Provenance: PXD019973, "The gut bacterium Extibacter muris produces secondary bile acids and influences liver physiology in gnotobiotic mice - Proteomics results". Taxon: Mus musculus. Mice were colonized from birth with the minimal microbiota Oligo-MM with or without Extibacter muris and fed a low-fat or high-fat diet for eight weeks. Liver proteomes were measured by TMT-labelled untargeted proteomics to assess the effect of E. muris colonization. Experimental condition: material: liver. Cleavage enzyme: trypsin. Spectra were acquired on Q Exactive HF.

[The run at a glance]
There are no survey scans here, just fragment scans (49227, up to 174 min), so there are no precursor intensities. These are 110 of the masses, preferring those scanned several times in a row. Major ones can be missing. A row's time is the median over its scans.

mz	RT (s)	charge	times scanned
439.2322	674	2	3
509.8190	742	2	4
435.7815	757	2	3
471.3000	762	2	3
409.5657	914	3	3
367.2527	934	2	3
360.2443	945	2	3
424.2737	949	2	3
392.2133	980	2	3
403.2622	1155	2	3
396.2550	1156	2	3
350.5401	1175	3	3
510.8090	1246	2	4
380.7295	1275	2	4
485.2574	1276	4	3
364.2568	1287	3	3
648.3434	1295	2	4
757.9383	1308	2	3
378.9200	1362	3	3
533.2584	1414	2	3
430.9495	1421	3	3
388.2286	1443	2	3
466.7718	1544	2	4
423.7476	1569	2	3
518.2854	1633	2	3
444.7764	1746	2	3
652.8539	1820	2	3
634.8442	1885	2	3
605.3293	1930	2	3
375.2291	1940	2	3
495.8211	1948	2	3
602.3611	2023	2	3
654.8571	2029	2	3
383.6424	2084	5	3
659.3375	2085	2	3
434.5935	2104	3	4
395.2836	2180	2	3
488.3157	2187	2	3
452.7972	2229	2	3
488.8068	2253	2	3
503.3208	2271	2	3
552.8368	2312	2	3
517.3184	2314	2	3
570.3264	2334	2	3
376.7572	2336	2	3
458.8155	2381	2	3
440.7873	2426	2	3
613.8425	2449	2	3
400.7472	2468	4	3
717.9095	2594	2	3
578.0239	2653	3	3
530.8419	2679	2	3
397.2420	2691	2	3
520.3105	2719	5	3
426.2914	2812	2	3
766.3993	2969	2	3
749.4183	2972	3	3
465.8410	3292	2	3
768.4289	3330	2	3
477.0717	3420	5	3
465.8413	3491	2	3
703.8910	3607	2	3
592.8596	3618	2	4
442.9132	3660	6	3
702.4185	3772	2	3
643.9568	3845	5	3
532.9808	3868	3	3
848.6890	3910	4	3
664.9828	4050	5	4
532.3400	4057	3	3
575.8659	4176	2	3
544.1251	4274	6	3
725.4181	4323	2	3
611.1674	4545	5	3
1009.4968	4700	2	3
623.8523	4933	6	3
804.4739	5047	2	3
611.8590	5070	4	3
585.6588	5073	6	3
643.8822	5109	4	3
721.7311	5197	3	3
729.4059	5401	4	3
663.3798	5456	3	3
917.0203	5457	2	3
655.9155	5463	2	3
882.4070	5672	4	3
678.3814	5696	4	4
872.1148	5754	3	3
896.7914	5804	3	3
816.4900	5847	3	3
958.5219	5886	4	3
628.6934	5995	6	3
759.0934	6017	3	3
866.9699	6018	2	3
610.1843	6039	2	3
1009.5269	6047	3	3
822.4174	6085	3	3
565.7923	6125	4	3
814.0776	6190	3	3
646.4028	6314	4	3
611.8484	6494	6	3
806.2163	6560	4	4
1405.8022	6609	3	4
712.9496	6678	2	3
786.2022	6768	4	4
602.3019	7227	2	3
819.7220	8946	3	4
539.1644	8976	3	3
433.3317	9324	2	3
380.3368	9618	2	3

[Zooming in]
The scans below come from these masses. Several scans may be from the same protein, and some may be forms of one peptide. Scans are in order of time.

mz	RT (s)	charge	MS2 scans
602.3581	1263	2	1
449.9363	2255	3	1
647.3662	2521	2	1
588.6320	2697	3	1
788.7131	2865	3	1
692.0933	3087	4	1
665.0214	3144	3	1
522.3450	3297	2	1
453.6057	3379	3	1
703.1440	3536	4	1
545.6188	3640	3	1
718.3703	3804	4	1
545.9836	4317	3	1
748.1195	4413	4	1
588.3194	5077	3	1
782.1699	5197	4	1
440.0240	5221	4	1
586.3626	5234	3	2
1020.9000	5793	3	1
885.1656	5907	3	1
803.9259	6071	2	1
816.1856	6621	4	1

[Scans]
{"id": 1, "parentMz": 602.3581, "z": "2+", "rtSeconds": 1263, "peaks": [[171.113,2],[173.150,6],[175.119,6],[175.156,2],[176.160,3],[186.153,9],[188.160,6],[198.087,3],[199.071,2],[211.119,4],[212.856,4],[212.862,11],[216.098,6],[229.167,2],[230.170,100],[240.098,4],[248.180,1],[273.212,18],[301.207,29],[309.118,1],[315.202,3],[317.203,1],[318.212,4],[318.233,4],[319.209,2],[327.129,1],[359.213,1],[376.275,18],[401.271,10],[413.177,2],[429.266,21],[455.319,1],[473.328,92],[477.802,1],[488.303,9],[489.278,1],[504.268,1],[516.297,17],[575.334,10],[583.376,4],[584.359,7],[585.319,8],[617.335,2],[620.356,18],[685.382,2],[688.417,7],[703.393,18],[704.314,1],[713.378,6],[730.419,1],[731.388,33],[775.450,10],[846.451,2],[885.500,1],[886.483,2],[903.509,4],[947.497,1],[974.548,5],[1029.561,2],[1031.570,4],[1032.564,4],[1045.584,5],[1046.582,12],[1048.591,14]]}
Possible identities:
1. [TMT6plex]-AQSSQPK[TMT6plex] | very strong
Labelled peaks: 376.275: y1 | 473.328: y2 | 688.417: y4 | 775.450: y5 | 903.509: y6 | 301.207: b1 | 429.266: b2 | 516.297: b3 | 731.388: b5 | 455.319: y2-H2O | 583.376: y3-H2O | 584.359: y3-NH3 | 885.500: y6-H2O | 886.483: y6-NH3 | 585.319: b4-H2O | 713.378: b5-H2O | 273.212: a1 | 401.271: a2 | 488.303: a3 | 703.393: a5 | 198.087: int(QS-H2O) | 216.098: int(QS) | 230.170: intact tag

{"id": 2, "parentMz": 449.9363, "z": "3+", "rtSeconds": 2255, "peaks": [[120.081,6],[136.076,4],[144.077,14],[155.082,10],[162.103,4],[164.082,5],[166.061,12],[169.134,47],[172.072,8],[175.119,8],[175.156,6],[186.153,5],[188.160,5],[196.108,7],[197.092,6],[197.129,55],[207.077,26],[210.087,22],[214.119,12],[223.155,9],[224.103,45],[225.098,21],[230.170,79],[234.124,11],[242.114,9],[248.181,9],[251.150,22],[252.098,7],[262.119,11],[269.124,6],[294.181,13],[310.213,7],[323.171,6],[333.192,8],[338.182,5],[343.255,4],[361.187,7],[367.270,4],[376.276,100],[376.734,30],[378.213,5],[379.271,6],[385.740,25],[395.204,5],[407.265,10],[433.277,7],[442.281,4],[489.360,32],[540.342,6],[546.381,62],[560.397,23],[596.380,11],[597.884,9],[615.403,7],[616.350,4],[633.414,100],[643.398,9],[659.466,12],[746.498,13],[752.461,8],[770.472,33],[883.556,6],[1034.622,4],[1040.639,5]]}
Possible identities:
1. NGPPVIHSGIK[TMT6plex] | very strong
Labelled peaks: 376.276: y1 | 489.360: y2 | 546.381: y3 | 633.414: y4 | 770.472: y5 | 385.740: y5++ | 883.556: y6 | 442.281: y6++ | 540.342: y8++ | 172.072: b2 | 269.124: b3 | 615.403: y4-H2O | 752.461: y5-H2O | 376.734: y5-H2O++ | 433.277: y6-H2O++ | 252.098: b3-NH3 | 144.077: a2 | 155.082: int(GP) | 169.134: int(PV-CO) | 197.129: int(PV) | 223.155: int(IH-CO) | 225.098: int(HS) | 251.150: int(IH) | 294.181: int(PPV) | 310.213: int(PVI) | 338.182: int(IHS) | 395.204: int(IHSG) | 407.265: int(PPVI) | 230.170: intact tag

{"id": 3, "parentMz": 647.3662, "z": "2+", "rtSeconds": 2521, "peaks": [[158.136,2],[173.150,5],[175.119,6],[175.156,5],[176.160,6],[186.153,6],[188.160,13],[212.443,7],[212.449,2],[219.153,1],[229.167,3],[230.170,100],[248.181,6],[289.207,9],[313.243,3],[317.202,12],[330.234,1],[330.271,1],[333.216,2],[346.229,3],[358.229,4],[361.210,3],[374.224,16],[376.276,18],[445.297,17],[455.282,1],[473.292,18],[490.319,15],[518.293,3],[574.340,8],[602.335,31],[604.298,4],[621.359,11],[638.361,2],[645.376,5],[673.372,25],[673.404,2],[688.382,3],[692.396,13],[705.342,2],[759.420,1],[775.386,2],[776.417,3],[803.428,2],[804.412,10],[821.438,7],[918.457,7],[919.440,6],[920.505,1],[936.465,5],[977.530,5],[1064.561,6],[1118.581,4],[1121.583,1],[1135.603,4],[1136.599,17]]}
Possible identities:
1. [TMT6plex]-SGVEAMNK[TMT6plex] | very strong
Labelled peaks: 376.276: y1 | 490.319: y2 | 621.359: y3 | 692.396: y4 | 821.438: y5 | 920.505: y6 | 977.530: y7 | 317.202: b1 | 374.224: b2 | 473.292: b3 | 602.335: b4 | 673.372: b5 | 804.412: b6 | 918.457: b7 | 803.428: y5-H2O | 455.282: b3-H2O | 289.207: a1 | 346.229: a2 | 445.297: a3 | 574.340: a4 | 645.376: a5 | 776.417: a6 | 638.361: precursor-H2O++ | 230.170: intact tag

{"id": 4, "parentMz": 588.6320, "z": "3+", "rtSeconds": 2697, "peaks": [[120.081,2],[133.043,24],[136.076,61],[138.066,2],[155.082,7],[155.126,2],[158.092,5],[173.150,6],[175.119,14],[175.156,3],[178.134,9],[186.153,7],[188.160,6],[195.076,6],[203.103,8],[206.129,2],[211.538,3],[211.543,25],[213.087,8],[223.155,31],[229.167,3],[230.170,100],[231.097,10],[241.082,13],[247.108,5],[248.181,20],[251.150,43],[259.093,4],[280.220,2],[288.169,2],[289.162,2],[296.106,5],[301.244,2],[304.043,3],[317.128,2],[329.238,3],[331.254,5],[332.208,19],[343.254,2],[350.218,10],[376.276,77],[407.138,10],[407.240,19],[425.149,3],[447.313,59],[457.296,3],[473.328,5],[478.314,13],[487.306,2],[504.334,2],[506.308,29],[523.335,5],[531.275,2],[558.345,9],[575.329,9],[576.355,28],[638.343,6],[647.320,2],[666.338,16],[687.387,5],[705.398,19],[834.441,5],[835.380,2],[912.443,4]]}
Possible identities:
1. HLVGVC[Carbamidomethyl]YTEEEAK[TMT6plex] | very strong
Labelled peaks: 376.276: y1 | 447.313: y2 | 576.355: y3 | 705.398: y4 | 834.441: y5 | 251.150: b2 | 350.218: b3 | 407.240: b4 | 506.308: b5 | 666.338: b6 | 558.345: y3-H2O | 687.387: y4-H2O | 332.208: b3-H2O | 912.443: b8-H2O | 223.155: a2 | 478.314: a5 | 638.343: a6 | 203.103: int(TE-CO) | 213.087: int(TE-H2O) | 231.097: int(TE) | 241.082: int(EE-H2O) | 259.093: int(EE) | 317.128: int(GVC[Carbamidomethyl]) | 407.138: int(C[Carbamidomethyl]YT-H2O) | 425.149: int(C[Carbamidomethyl]YT) | 133.043: C(cam) immonium | 136.076: Y immonium | 230.170: intact tag

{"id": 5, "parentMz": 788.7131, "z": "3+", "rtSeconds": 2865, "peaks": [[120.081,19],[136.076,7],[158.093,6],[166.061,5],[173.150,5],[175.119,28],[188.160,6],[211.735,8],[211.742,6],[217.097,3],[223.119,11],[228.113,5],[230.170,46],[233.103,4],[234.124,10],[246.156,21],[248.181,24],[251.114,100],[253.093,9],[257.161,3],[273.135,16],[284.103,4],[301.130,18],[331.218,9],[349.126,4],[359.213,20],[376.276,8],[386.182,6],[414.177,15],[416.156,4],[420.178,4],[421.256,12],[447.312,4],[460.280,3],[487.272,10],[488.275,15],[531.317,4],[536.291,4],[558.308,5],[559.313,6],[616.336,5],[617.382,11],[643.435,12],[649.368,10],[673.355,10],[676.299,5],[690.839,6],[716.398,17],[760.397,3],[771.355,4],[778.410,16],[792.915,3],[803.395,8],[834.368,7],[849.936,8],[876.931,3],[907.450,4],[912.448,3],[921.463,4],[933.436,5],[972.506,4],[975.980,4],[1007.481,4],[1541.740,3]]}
Possible identities:
1. [Acetyl]-AHYHDNYGK[TMT6plex]NDEVEFVR | very strong
Labelled peaks: 175.119: y1 | 421.256: y3 | 649.368: y5 | 778.410: y6 | 1007.481: y8 | 792.915: y11++ | 849.936: y12++ | 907.450: y13++ | 975.980: y14++ | 251.114: b2 | 414.177: b3 | 158.093: y1-NH3 | 257.161: y2-NH3 | 760.397: y6-H2O | 233.103: b2-H2O | 223.119: a2 | 386.182: a3 | 253.093: int(HD) | 273.135: int(HY-CO) | 301.130: int(HY) | 416.156: int(YHD) | 120.081: F immonium | 136.076: Y immonium | 230.170: intact tag

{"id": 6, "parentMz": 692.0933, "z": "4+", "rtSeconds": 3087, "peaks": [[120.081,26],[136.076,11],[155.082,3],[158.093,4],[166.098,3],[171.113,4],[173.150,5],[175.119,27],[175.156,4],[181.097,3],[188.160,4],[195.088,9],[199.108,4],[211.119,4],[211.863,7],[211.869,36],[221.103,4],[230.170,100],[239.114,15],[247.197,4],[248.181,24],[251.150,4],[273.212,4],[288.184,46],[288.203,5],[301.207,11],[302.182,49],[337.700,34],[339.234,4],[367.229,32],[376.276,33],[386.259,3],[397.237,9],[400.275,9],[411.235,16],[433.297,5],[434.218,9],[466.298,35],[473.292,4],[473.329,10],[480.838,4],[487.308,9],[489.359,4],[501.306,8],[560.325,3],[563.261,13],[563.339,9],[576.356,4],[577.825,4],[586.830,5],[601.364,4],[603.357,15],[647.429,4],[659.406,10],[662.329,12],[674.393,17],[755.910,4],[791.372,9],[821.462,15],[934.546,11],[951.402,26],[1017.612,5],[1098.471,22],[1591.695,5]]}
Possible identities:
1. [TMT6plex]-HVHAFIHTPTGTHFC[Carbamidomethyl]EVEQMR via the M+2 peak | very strong
Labelled peaks: 175.119: y1 | 434.218: y3 | 563.261: y4 | 662.329: y5 | 791.372: y6 | 951.402: y7 | 1098.471: y8 | 1591.695: y13 | 367.229: b1 | 466.298: b2 | 603.357: b3 | 302.182: b3++ | 674.393: b4 | 337.700: b4++ | 821.462: b5 | 411.235: b5++ | 934.546: b6 | 586.830: b8++ | 158.093: y1-NH3 | 577.825: b8-H2O++ | 755.910: b12-H2O++ | 339.234: a1 | 171.113: int(TP-CO) | 181.097: int(TP-H2O) | 199.108: int(TP) | 211.119: int(HT-CO) | 221.103: int(HT-H2O) | 239.114: int(HT) | 251.150: int(IH) | 120.081: F immonium | 230.170: intact tag

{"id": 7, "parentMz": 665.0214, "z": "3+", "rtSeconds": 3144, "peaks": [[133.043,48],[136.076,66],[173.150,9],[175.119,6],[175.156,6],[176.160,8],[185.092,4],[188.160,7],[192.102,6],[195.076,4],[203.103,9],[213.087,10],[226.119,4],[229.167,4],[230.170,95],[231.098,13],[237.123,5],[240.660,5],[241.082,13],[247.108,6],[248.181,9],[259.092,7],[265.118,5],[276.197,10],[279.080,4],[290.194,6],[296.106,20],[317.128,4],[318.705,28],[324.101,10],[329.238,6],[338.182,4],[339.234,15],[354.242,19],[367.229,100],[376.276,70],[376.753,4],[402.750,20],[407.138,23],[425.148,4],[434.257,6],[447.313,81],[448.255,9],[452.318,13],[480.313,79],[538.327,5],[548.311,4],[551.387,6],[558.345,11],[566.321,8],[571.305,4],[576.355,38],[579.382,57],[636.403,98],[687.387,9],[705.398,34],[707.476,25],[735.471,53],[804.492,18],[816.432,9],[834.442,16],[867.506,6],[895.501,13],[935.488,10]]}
Against scan 4, this peptide measures about 229.17 Da heavier. Recurring here: scan 4's y1, y2, y3, y4 and y5. Shifted by that mass: scan 4's b2 to 480.313, b3 to 579.382, b4 to 636.403, b5 to 735.471, b6 to 895.501.
Possible identities:
1. [TMT6plex]-HLVGVC[Carbamidomethyl]YTEEEAK[TMT6plex] | very strong
Labelled peaks: 376.276: y1 | 447.313: y2 | 576.355: y3 | 705.398: y4 | 834.442: y5 | 935.488: y6 | 367.229: b1 | 480.313: b2 | 240.660: b2++ | 579.382: b3 | 290.194: b3++ | 636.403: b4 | 318.705: b4++ | 735.471: b5 | 895.501: b6 | 448.255: b6++ | 558.345: y3-H2O | 687.387: y4-H2O | 816.432: y5-H2O | 571.305: b8-H2O++ | 339.234: a1 | 452.318: a2 | 551.387: a3 | 707.476: a5 | 867.506: a6 | 203.103: int(TE-CO) | 213.087: int(TE-H2O) | 231.098: int(TE) | 237.123: int(YT-CO) | 241.082: int(EE-H2O) | 247.108: int(YT-H2O) | 259.092: int(EE) | 265.118: int(YT) | 296.106: int(C[Carbamidomethyl]Y-CO) | 317.128: int(GVC[Carbamidomethyl]) | 324.101: int(C[Carbamidomethyl]Y) | 407.138: int(C[Carbamidomethyl]YT-H2O) | 425.148: int(C[Carbamidomethyl]YT) | 133.043: C(cam) immonium | 136.076: Y immonium | 230.170: intact tag

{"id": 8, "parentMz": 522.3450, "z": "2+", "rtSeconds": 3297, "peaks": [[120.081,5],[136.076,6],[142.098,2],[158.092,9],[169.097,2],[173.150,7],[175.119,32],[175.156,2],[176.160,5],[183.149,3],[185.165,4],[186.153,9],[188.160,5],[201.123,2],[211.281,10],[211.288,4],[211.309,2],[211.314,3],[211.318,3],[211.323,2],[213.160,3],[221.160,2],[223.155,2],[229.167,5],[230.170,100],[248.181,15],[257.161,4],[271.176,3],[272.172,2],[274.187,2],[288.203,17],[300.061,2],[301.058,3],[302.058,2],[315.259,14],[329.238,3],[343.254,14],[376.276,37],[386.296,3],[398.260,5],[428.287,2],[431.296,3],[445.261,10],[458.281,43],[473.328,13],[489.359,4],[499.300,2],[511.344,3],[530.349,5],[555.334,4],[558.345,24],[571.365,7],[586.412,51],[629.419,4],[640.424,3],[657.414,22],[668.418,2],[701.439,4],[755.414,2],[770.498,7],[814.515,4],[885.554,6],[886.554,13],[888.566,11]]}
Possible identities:
1. [TMT6plex]-GGTLVLVR | very strong
Labelled peaks: 175.119: y1 | 274.187: y2 | 445.261: b3 | 558.345: b4 | 657.414: b5 | 770.498: b6 | 158.092: y1-NH3 | 257.161: y2-NH3 | 530.349: a4 | 629.419: a5 | 230.170: intact tag

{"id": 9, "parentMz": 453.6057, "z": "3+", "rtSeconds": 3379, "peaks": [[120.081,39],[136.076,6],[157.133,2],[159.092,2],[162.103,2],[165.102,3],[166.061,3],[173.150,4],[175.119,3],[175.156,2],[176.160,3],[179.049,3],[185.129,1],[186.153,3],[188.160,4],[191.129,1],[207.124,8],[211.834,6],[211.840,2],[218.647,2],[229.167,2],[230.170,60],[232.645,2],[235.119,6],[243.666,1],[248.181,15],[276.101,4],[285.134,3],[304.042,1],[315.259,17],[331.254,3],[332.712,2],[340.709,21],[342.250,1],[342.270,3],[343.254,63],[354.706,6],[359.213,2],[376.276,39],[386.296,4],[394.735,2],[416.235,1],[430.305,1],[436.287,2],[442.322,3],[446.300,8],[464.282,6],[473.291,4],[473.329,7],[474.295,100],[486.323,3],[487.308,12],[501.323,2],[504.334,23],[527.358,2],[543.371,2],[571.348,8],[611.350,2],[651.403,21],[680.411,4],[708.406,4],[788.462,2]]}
Possible identities:
1. [TMT6plex]-IMPHFQK[TMT6plex] | very strong
Labelled peaks: 376.276: y1 | 504.334: y2 | 651.403: y3 | 788.462: y4 | 394.735: y4++ | 343.254: b1 | 474.295: b2 | 571.348: b3 | 708.406: b4 | 354.706: b4++ | 486.323: y2-H2O | 487.308: y2-NH3 | 315.259: a1 | 446.300: a2 | 680.411: a4 | 207.124: int(PH-CO) | 235.119: int(PH) | 285.134: int(HF) | 120.081: F immonium | 230.170: intact tag

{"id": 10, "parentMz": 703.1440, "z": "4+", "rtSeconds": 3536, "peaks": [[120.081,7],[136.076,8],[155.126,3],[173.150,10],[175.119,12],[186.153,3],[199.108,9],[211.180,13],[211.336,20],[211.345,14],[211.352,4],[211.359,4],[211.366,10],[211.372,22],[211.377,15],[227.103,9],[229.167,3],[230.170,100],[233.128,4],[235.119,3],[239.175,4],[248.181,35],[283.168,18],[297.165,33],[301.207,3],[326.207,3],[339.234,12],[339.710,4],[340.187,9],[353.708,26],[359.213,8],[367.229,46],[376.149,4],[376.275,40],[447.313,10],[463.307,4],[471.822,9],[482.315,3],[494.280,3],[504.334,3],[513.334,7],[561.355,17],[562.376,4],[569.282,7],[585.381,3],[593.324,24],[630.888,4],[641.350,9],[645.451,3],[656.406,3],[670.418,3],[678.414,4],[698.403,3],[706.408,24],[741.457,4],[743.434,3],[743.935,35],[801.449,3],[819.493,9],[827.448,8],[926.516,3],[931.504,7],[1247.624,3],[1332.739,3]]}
Possible identities:
1. [TMT6plex]-HPELLQPYDPEK[TMT6plex]NEVNAK[TMT6plex] via the M+1 peak | very strong
Labelled peaks: 376.275: y1 | 447.313: y2 | 561.355: y3 | 630.888: y7++ | 743.935: y9++ | 801.449: y10++ | 931.504: y12++ | 367.229: b1 | 593.324: b3 | 297.165: b3++ | 706.408: b4 | 353.708: b4++ | 819.493: b5 | 339.234: a1 | 678.414: a4 | 199.108: int(PE-CO) | 227.103: int(PE) | 340.187: int(PEL) | 376.149: int(PYD) | 698.403: int(PEK[TMT6plex]N) | 827.448: int(PEK[TMT6plex]NE) | 926.516: int(PEK[TMT6plex]NEV) | 136.076: Y immonium | 230.170: intact tag

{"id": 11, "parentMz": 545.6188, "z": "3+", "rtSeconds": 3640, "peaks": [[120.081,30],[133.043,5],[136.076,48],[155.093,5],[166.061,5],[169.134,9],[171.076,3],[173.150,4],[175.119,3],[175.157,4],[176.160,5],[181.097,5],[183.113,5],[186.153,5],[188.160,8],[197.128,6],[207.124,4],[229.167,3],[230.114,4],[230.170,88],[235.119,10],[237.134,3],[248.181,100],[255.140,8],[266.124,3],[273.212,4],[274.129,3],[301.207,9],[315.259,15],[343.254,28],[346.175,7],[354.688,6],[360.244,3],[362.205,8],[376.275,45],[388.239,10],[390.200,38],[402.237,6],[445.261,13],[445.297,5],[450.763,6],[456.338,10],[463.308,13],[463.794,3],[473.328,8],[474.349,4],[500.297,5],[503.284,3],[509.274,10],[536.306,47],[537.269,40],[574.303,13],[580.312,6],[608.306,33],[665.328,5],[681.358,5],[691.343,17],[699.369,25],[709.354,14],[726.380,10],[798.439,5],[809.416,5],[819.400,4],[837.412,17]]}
Possible identities:
1. [TMT6plex]-C[Carbamidomethyl]FATQVYC[Carbamidomethyl]K[TMT6plex] | very strong
Labelled peaks: 376.275: y1 | 536.306: y2 | 699.369: y3 | 798.439: y4 | 390.200: b1 | 537.269: b2 | 608.306: b3 | 709.354: b4 | 837.412: b5 | 681.358: y3-H2O | 691.343: b4-H2O | 819.400: b5-H2O | 362.205: a1 | 509.274: a2 | 580.312: a3 | 809.416: a5 | 230.114: int(TQ) | 120.081: F immonium | 133.043: C(cam) immonium | 136.076: Y immonium | 230.170: intact tag

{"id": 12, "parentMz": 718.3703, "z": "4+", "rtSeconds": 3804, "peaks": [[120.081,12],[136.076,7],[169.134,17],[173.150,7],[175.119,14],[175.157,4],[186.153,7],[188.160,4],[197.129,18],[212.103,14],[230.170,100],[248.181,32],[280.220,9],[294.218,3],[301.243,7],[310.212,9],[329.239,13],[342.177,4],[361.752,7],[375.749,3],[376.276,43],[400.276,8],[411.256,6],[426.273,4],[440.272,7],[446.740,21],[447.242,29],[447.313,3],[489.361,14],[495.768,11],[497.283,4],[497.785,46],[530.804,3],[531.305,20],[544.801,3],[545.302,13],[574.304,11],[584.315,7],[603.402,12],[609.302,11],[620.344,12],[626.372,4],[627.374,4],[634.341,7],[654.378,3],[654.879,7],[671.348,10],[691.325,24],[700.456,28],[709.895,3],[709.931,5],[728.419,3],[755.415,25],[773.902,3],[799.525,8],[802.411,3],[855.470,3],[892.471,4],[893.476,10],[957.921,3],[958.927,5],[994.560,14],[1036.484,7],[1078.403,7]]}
Possible identities:
1. [TMT6plex]-K[TMT6plex]YEDIC[Carbamidomethyl]PSTHNMDVPNIK[TMT6plex] and a sodium ion in place of a proton (+21.982 Da), position not fixed by the fragments | strong
Labelled peaks: 376.276: y1 | 489.361: y2 | 603.402: y3 | 700.456: y4 | 799.525: y5 | 802.411: y12++ | 294.218: b1++ | 375.749: b2++ | 440.272: b3++ | 994.560: b4 | 497.785: b4++ | 634.341: b6++ | 1036.484: b13++ | 691.325: b13+++ | 136.076: Y immonium | 230.170: intact tag

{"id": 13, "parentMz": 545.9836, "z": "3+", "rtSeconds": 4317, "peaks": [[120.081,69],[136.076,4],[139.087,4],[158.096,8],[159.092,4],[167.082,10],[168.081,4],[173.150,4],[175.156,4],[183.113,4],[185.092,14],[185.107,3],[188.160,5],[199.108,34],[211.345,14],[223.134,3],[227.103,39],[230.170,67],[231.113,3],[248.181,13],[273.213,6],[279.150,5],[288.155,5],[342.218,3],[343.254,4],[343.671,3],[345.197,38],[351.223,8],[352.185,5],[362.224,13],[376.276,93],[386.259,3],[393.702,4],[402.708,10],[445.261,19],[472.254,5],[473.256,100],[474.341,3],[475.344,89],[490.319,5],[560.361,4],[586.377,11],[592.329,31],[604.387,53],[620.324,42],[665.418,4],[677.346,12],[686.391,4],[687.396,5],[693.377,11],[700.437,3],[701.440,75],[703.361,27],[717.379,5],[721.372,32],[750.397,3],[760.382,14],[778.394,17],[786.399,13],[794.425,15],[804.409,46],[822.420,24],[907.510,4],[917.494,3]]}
Possible identities:
1. [TMT6plex]-DQFTTLPEVK[TMT6plex] | very strong
Labelled peaks: 376.276: y1 | 475.344: y2 | 604.387: y3 | 701.440: y4 | 351.223: y4++ | 345.197: b1 | 473.256: b2 | 620.324: b3 | 721.372: b4 | 822.420: b5 | 586.377: y3-H2O | 342.218: y4-H2O++ | 703.361: b4-H2O | 804.409: b5-H2O | 917.494: b6-H2O | 445.261: a2 | 592.329: a3 | 693.377: a4 | 794.425: a5 | 199.108: int(PE-CO) | 227.103: int(PE) | 120.081: F immonium | 230.170: intact tag

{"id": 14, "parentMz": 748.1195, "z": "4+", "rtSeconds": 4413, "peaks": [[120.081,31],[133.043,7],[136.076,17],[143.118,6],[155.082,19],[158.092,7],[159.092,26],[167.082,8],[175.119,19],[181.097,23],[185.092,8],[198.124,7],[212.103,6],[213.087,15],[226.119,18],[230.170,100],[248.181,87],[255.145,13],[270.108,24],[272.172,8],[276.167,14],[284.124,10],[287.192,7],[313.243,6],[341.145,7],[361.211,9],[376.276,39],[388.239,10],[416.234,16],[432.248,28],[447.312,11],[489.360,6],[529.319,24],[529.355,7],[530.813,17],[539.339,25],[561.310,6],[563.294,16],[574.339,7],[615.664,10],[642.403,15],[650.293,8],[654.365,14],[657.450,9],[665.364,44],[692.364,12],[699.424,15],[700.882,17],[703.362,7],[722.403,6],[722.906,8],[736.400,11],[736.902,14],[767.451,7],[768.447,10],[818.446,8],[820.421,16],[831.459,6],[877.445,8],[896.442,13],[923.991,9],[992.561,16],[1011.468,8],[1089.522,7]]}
Possible identities:
1. [TMT6plex]-GELLGC[Carbamidomethyl]FGLTEPNHGSDPGGMETRAR via the M+2 peak | strong
Labelled peaks: 175.119: y1 | 287.192: b1 | 416.234: b2 | 529.319: b3 | 642.403: b4 | 699.424: b5 | 158.092: y1-NH3 | 388.239: a2 | 120.081: F immonium | 133.043: C(cam) immonium | 230.170: intact tag

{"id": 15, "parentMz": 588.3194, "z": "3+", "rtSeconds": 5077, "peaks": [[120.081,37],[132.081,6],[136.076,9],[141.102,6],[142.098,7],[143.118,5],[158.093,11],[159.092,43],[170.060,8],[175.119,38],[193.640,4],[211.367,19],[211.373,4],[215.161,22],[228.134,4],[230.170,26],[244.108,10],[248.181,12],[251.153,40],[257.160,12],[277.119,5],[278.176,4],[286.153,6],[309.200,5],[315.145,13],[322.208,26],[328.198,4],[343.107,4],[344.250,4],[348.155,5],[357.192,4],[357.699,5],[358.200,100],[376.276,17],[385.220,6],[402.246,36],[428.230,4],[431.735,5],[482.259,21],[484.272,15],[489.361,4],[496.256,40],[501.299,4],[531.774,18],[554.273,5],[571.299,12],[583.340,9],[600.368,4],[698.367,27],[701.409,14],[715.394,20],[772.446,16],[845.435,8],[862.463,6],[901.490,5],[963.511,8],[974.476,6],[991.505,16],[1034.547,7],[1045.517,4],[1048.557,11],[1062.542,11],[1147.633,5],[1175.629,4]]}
Possible identities:
1. [TMT6plex]-RDVDFEAIWGAVR | very strong
Labelled peaks: 175.119: y1 | 402.246: y4 | 701.409: y6 | 772.446: y7 | 901.490: y8 | 1048.557: y9 | 193.640: b1++ | 501.299: b2 | 251.153: b2++ | 600.368: b3 | 715.394: b4 | 358.200: b4++ | 862.463: b5 | 431.735: b5++ | 991.505: b6 | 496.256: b6++ | 1062.542: b7 | 531.774: b7++ | 1175.629: b8 | 158.093: y1-NH3 | 257.160: y2-NH3 | 328.198: y3-NH3 | 385.220: y4-NH3 | 571.299: y5-NH3 | 286.153: y5-NH3++ | 484.272: b2-NH3 | 583.340: b3-NH3 | 698.367: b4-NH3 | 845.435: b5-NH3 | 974.476: b6-NH3 | 1045.517: b7-NH3 | 963.511: a6 | 1034.547: a7 | 1147.633: a8 | 228.134: int(GAV) | 244.108: int(WG) | 277.119: int(FE) | 315.145: int(WGA) | 348.155: int(FEA) | 357.192: int(IWG) | 428.230: int(AIWG) | 120.081: F immonium | 159.092: W immonium | 230.170: intact tag

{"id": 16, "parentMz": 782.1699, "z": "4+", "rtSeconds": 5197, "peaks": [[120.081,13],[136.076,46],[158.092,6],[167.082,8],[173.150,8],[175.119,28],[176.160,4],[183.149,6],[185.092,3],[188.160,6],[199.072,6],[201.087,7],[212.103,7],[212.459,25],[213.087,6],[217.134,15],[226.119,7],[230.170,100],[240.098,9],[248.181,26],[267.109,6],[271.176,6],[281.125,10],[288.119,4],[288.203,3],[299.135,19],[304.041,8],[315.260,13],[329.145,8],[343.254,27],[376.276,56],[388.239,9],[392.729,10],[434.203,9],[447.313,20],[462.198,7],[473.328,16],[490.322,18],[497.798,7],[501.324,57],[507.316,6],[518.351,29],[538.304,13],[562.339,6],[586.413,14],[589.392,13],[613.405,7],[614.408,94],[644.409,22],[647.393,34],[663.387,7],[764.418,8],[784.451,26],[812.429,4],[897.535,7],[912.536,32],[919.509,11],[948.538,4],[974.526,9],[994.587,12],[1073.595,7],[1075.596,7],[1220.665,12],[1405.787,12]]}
Possible identities:
1. [TMT6plex]-TGLIPSNYVAEQAESIDNPLHEAAK[TMT6plex] | very strong
Labelled peaks: 376.276: y1 | 447.313: y2 | 518.351: y3 | 647.393: y4 | 784.451: y5 | 392.729: y5++ | 897.535: y6 | 994.587: y7 | 497.798: y7++ | 812.429: y13++ | 388.239: b2 | 501.324: b3 | 614.408: b4 | 912.536: b7 | 1075.596: b8 | 473.328: a3 | 586.413: a4 | 167.082: int(PS-H2O) | 185.092: int(PS) | 201.087: int(AE) | 212.103: int(NP) | 267.109: int(HE) | 281.125: int(PSN-H2O) | 288.119: int(AES) | 299.135: int(PSN) | 329.145: int(AEQ) | 462.198: int(PSNY) | 136.076: Y immonium | 230.170: intact tag

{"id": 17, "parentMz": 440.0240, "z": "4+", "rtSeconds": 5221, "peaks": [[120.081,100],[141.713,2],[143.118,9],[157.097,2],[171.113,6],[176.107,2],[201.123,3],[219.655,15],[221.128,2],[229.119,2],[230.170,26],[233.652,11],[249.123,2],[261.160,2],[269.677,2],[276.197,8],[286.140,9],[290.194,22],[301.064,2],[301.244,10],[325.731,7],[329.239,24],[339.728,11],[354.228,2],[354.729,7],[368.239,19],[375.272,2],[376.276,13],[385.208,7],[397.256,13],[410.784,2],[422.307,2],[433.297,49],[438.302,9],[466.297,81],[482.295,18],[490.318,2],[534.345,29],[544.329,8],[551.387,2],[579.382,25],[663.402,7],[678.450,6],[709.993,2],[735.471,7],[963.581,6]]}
Possible identities:
1. [TMT6plex]-VHLVGIDIFTGK[TMT6plex] | very strong
Labelled peaks: 376.276: y1 | 433.297: y2 | 534.345: y3 | 329.239: b1 | 466.297: b2 | 233.652: b2++ | 579.382: b3 | 290.194: b3++ | 678.450: b4 | 339.728: b4++ | 735.471: b5 | 368.239: b5++ | 963.581: b7 | 482.295: b7++ | 663.402: y4-H2O | 301.244: a1 | 438.302: a2 | 551.387: a3 | 143.118: int(GI-CO) | 157.097: int(VG) | 171.113: int(GI) | 201.123: int(ID-CO) | 221.128: int(FT-CO) | 229.119: int(ID) | 249.123: int(FT) | 261.160: int(IF) | 286.140: int(GID) | 385.208: int(VGID) | 120.081: F immonium | 230.170: intact tag

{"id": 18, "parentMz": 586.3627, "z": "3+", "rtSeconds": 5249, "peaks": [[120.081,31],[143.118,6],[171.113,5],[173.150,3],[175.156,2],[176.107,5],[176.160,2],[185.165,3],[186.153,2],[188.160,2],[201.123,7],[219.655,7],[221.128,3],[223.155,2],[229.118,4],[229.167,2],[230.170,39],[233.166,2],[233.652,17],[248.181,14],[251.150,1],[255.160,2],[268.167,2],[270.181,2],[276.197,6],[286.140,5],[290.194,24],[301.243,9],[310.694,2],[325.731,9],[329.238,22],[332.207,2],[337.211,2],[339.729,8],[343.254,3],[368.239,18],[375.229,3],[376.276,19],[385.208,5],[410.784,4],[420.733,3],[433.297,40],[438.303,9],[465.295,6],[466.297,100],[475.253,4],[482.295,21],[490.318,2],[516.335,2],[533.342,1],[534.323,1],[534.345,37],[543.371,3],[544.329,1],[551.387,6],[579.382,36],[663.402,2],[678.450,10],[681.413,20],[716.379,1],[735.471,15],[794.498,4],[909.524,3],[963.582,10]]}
The same neutral mass as scan 17, at another charge and at about the same time. The peaks in common include scan 17's b4++, b5, b5++, b7, b7++, y1, y2 and y3.
Possible identities:
1. [TMT6plex]-VHLVGIDIFTGK[TMT6plex] | very strong
Labelled peaks: 376.276: y1 | 433.297: y2 | 534.345: y3 | 681.413: y4 | 794.498: y5 | 909.524: y6 | 329.238: b1 | 466.297: b2 | 233.652: b2++ | 579.382: b3 | 290.194: b3++ | 678.450: b4 | 339.729: b4++ | 735.471: b5 | 368.239: b5++ | 963.582: b7 | 482.295: b7++ | 516.335: y3-H2O | 663.402: y4-H2O | 332.207: y4-H2O++ | 301.243: a1 | 438.303: a2 | 551.387: a3 | 143.118: int(GI-CO) | 171.113: int(GI) | 201.123: int(ID-CO) | 223.155: int(HL-CO) | 229.118: int(ID) | 251.150: int(HL) | 270.181: int(LVG) | 286.140: int(GID) | 385.208: int(VGID) | 120.081: F immonium | 230.170: intact tag

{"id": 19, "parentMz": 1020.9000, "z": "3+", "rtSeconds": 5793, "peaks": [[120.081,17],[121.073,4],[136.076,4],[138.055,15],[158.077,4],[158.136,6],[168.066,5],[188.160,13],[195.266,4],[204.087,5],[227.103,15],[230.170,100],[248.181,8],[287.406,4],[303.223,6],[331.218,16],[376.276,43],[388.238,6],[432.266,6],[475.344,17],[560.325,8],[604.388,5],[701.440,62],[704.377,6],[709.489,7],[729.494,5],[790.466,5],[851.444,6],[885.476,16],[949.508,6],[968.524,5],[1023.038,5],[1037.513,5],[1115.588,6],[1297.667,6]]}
Against scan 13, the neutral mass is about 1424.75 Da heavier. The peaks in common include that scan's y1, y2, y3 and y4.
Possible identities:
1. [TMT6plex]-TTQSGFEGFLK[TMT6plex]DQFTTLPEVK[TMT6plex] | very strong
Labelled peaks: 376.276: y1 | 475.344: y2 | 604.388: y3 | 701.440: y4 | 331.218: b1 | 432.266: b2 | 560.325: b3 | 704.377: b5 | 851.444: b6 | 1037.513: b8 | 1297.667: b10 | 885.476: b12++ | 949.508: b13++ | 1023.038: b14++ | 303.223: a1 | 227.103: int(PE) | 120.081: F immonium | 230.170: intact tag

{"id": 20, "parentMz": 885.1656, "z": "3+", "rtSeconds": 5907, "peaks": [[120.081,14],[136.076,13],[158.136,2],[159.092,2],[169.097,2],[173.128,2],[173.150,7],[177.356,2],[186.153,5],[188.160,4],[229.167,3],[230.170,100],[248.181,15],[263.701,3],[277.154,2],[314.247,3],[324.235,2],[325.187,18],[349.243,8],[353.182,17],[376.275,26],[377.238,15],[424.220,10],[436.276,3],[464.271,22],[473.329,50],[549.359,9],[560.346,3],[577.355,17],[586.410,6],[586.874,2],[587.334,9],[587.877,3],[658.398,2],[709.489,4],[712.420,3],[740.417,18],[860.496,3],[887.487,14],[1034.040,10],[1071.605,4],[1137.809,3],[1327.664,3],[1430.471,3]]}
Possible identities: no reliable match
A peptide near this m/z would explain some peaks: [TMT6plex]-FSLYFLAYEDK[TMT6plex]NDIPK[TMT6plex], 3+, precursor 884.16. Ions: 376.275: y1 | 464.271: b2 | 473.329: y2 | 577.355: b3 | 586.410: y3 | 740.417: b4 | 887.487: b5 | 1071.605: b7

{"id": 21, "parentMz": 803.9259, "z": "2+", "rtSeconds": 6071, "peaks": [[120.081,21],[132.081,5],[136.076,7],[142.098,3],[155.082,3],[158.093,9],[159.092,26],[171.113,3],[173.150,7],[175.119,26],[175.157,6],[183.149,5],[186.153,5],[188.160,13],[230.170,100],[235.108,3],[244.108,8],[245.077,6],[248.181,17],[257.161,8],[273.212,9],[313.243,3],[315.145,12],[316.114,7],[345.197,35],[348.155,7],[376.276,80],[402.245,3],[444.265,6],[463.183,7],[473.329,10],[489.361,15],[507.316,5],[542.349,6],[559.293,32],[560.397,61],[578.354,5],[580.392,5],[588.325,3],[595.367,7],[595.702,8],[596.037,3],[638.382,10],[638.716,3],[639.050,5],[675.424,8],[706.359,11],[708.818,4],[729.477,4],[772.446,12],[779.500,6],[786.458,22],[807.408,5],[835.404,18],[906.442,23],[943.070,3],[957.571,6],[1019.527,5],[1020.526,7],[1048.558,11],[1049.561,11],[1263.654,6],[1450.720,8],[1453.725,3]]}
Compared with scan 15, this peptide measures about 156.10 Da lighter. The peaks in common include scan 15's y1, y4, y7 and y9. Shifted by that mass: that scan's b2 to 345.197 (b1 here), b3 to 444.265 (b2 here), b4 to 559.293 (b3 here), b5 to 706.359 (b4 here), b6 to 835.404 (b5 here).
Possible identities:
1. [TMT6plex]-DVDFEAIWGAVR | very strong
Labelled peaks: 175.119: y1 | 402.245: y4 | 588.325: y5 | 772.446: y7 | 1048.558: y9 | 345.197: b1 | 444.265: b2 | 559.293: b3 | 706.359: b4 | 835.404: b5 | 906.442: b6 | 1019.527: b7 | 158.093: y1-NH3 | 257.161: y2-NH3 | 807.408: a5 | 315.145: int(WGA) | 348.155: int(FEA) | 463.183: int(DFEA) | 120.081: F immonium | 159.092: W immonium | 230.170: intact tag | 1049.561: y9 isotope

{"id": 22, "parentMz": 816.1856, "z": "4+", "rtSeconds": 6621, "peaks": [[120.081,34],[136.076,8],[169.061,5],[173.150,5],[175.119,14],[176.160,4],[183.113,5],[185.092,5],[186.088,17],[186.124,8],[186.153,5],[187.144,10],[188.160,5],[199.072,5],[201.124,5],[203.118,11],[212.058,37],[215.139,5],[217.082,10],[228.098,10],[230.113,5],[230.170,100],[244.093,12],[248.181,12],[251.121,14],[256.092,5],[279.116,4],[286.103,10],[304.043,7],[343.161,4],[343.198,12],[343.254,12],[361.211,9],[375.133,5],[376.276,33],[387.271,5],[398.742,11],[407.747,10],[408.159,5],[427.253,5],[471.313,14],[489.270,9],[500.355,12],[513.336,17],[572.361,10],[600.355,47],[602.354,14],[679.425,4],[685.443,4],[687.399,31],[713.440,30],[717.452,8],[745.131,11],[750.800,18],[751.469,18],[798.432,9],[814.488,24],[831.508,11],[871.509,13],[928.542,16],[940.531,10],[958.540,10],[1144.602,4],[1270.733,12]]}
Possible identities:
1. [TMT6plex]-LQELTGSEGQVFMENVTQLLQSSHK[TMT6plex] | very strong
Labelled peaks: 376.276: y1 | 513.336: y2 | 687.399: y4 | 928.542: y6 | 1270.733: y9 | 343.254: b1 | 471.313: b2 | 600.355: b3 | 713.440: b4 | 814.488: b5 | 871.509: b6 | 958.540: b7 | 1144.602: b9 | 798.432: y5-NH3 | 940.531: b7-H2O | 572.361: a3 | 685.443: a4 | 343.161: int(ENV) | 343.198: int(TQL) | 375.133: int(MEN) | 408.159: int(FME) | 120.081: F immonium | 230.170: intact tag

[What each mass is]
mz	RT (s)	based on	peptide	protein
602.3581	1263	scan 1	[TMT6plex]-AQSSQPK[TMT6plex]	Ciapin1
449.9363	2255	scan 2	NGPPVIHSGIK[TMT6plex]	Uox
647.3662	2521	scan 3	[TMT6plex]-SGVEAMNK[TMT6plex]	Decr1
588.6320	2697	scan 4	HLVGVC[Carbamidomethyl]YTEEEAK[TMT6plex]	Cyc1
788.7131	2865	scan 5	[Acetyl]-AHYHDNYGK[TMT6plex]NDEVEFVR	Uox
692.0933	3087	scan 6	[TMT6plex]-HVHAFIHTPTGTHFC[Carbamidomethyl]EVEQMR via the M+2 peak	Uox
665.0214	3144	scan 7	[TMT6plex]-HLVGVC[Carbamidomethyl]YTEEEAK[TMT6plex]	Cyc1
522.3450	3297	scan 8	[TMT6plex]-GGTLVLVR	Slc26a1
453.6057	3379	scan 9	[TMT6plex]-IMPHFQK[TMT6plex]	Pdia5
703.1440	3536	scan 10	[TMT6plex]-HPELLQPYDPEK[TMT6plex]NEVNAK[TMT6plex] via the M+1 peak	Cgnl1
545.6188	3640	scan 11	[TMT6plex]-C[Carbamidomethyl]FATQVYC[Carbamidomethyl]K[TMT6plex]	Uox
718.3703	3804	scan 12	[TMT6plex]-K[TMT6plex]YEDIC[Carbamidomethyl]PSTHNMDVPNIK[TMT6plex] plus a sodium ion in place of a proton (+21.982 Da), site not determined	Eif5a (or a close relative)
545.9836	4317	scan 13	[TMT6plex]-DQFTTLPEVK[TMT6plex]	Uox
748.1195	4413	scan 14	[TMT6plex]-GELLGC[Carbamidomethyl]FGLTEPNHGSDPGGMETRAR via the M+2 peak	Gcdh
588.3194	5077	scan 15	[TMT6plex]-RDVDFEAIWGAVR	Uox
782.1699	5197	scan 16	[TMT6plex]-TGLIPSNYVAEQAESIDNPLHEAAK[TMT6plex]	Ostf1
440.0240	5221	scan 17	[TMT6plex]-VHLVGIDIFTGK[TMT6plex]	Eif5a (or a close relative)
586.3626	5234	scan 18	[TMT6plex]-VHLVGIDIFTGK[TMT6plex]	Eif5a (or a close relative)
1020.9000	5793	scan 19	[TMT6plex]-TTQSGFEGFLK[TMT6plex]DQFTTLPEVK[TMT6plex]	Uox
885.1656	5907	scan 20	unlabelled	-
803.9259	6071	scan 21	[TMT6plex]-DVDFEAIWGAVR	Uox
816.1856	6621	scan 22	[TMT6plex]-LQELTGSEGQVFMENVTQLLQSSHK[TMT6plex]	Ciapin1

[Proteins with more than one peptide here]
- Scans 1 and 22: 2 peptides of Anamorsin (Ciapin1, Q8WTY4). These scans cover residues 32-56 and 262-268 of its 309 residues.
- Scans 2, 5, 6, 11, 13, 15, 19 and 21: 8 peptides of Uricase (Uox, P25688). These scans cover residues 2-18, 127-158, 165-185, 188-196 and 202-214 of its 303 residues.
- Scans 12, 17 and 18: 2 peptides of Eukaryotic translation initiation factor 5A-1 (Eif5a, P63242). These scans cover residues 56-85 of its 154 residues. Each could also come from a close relative.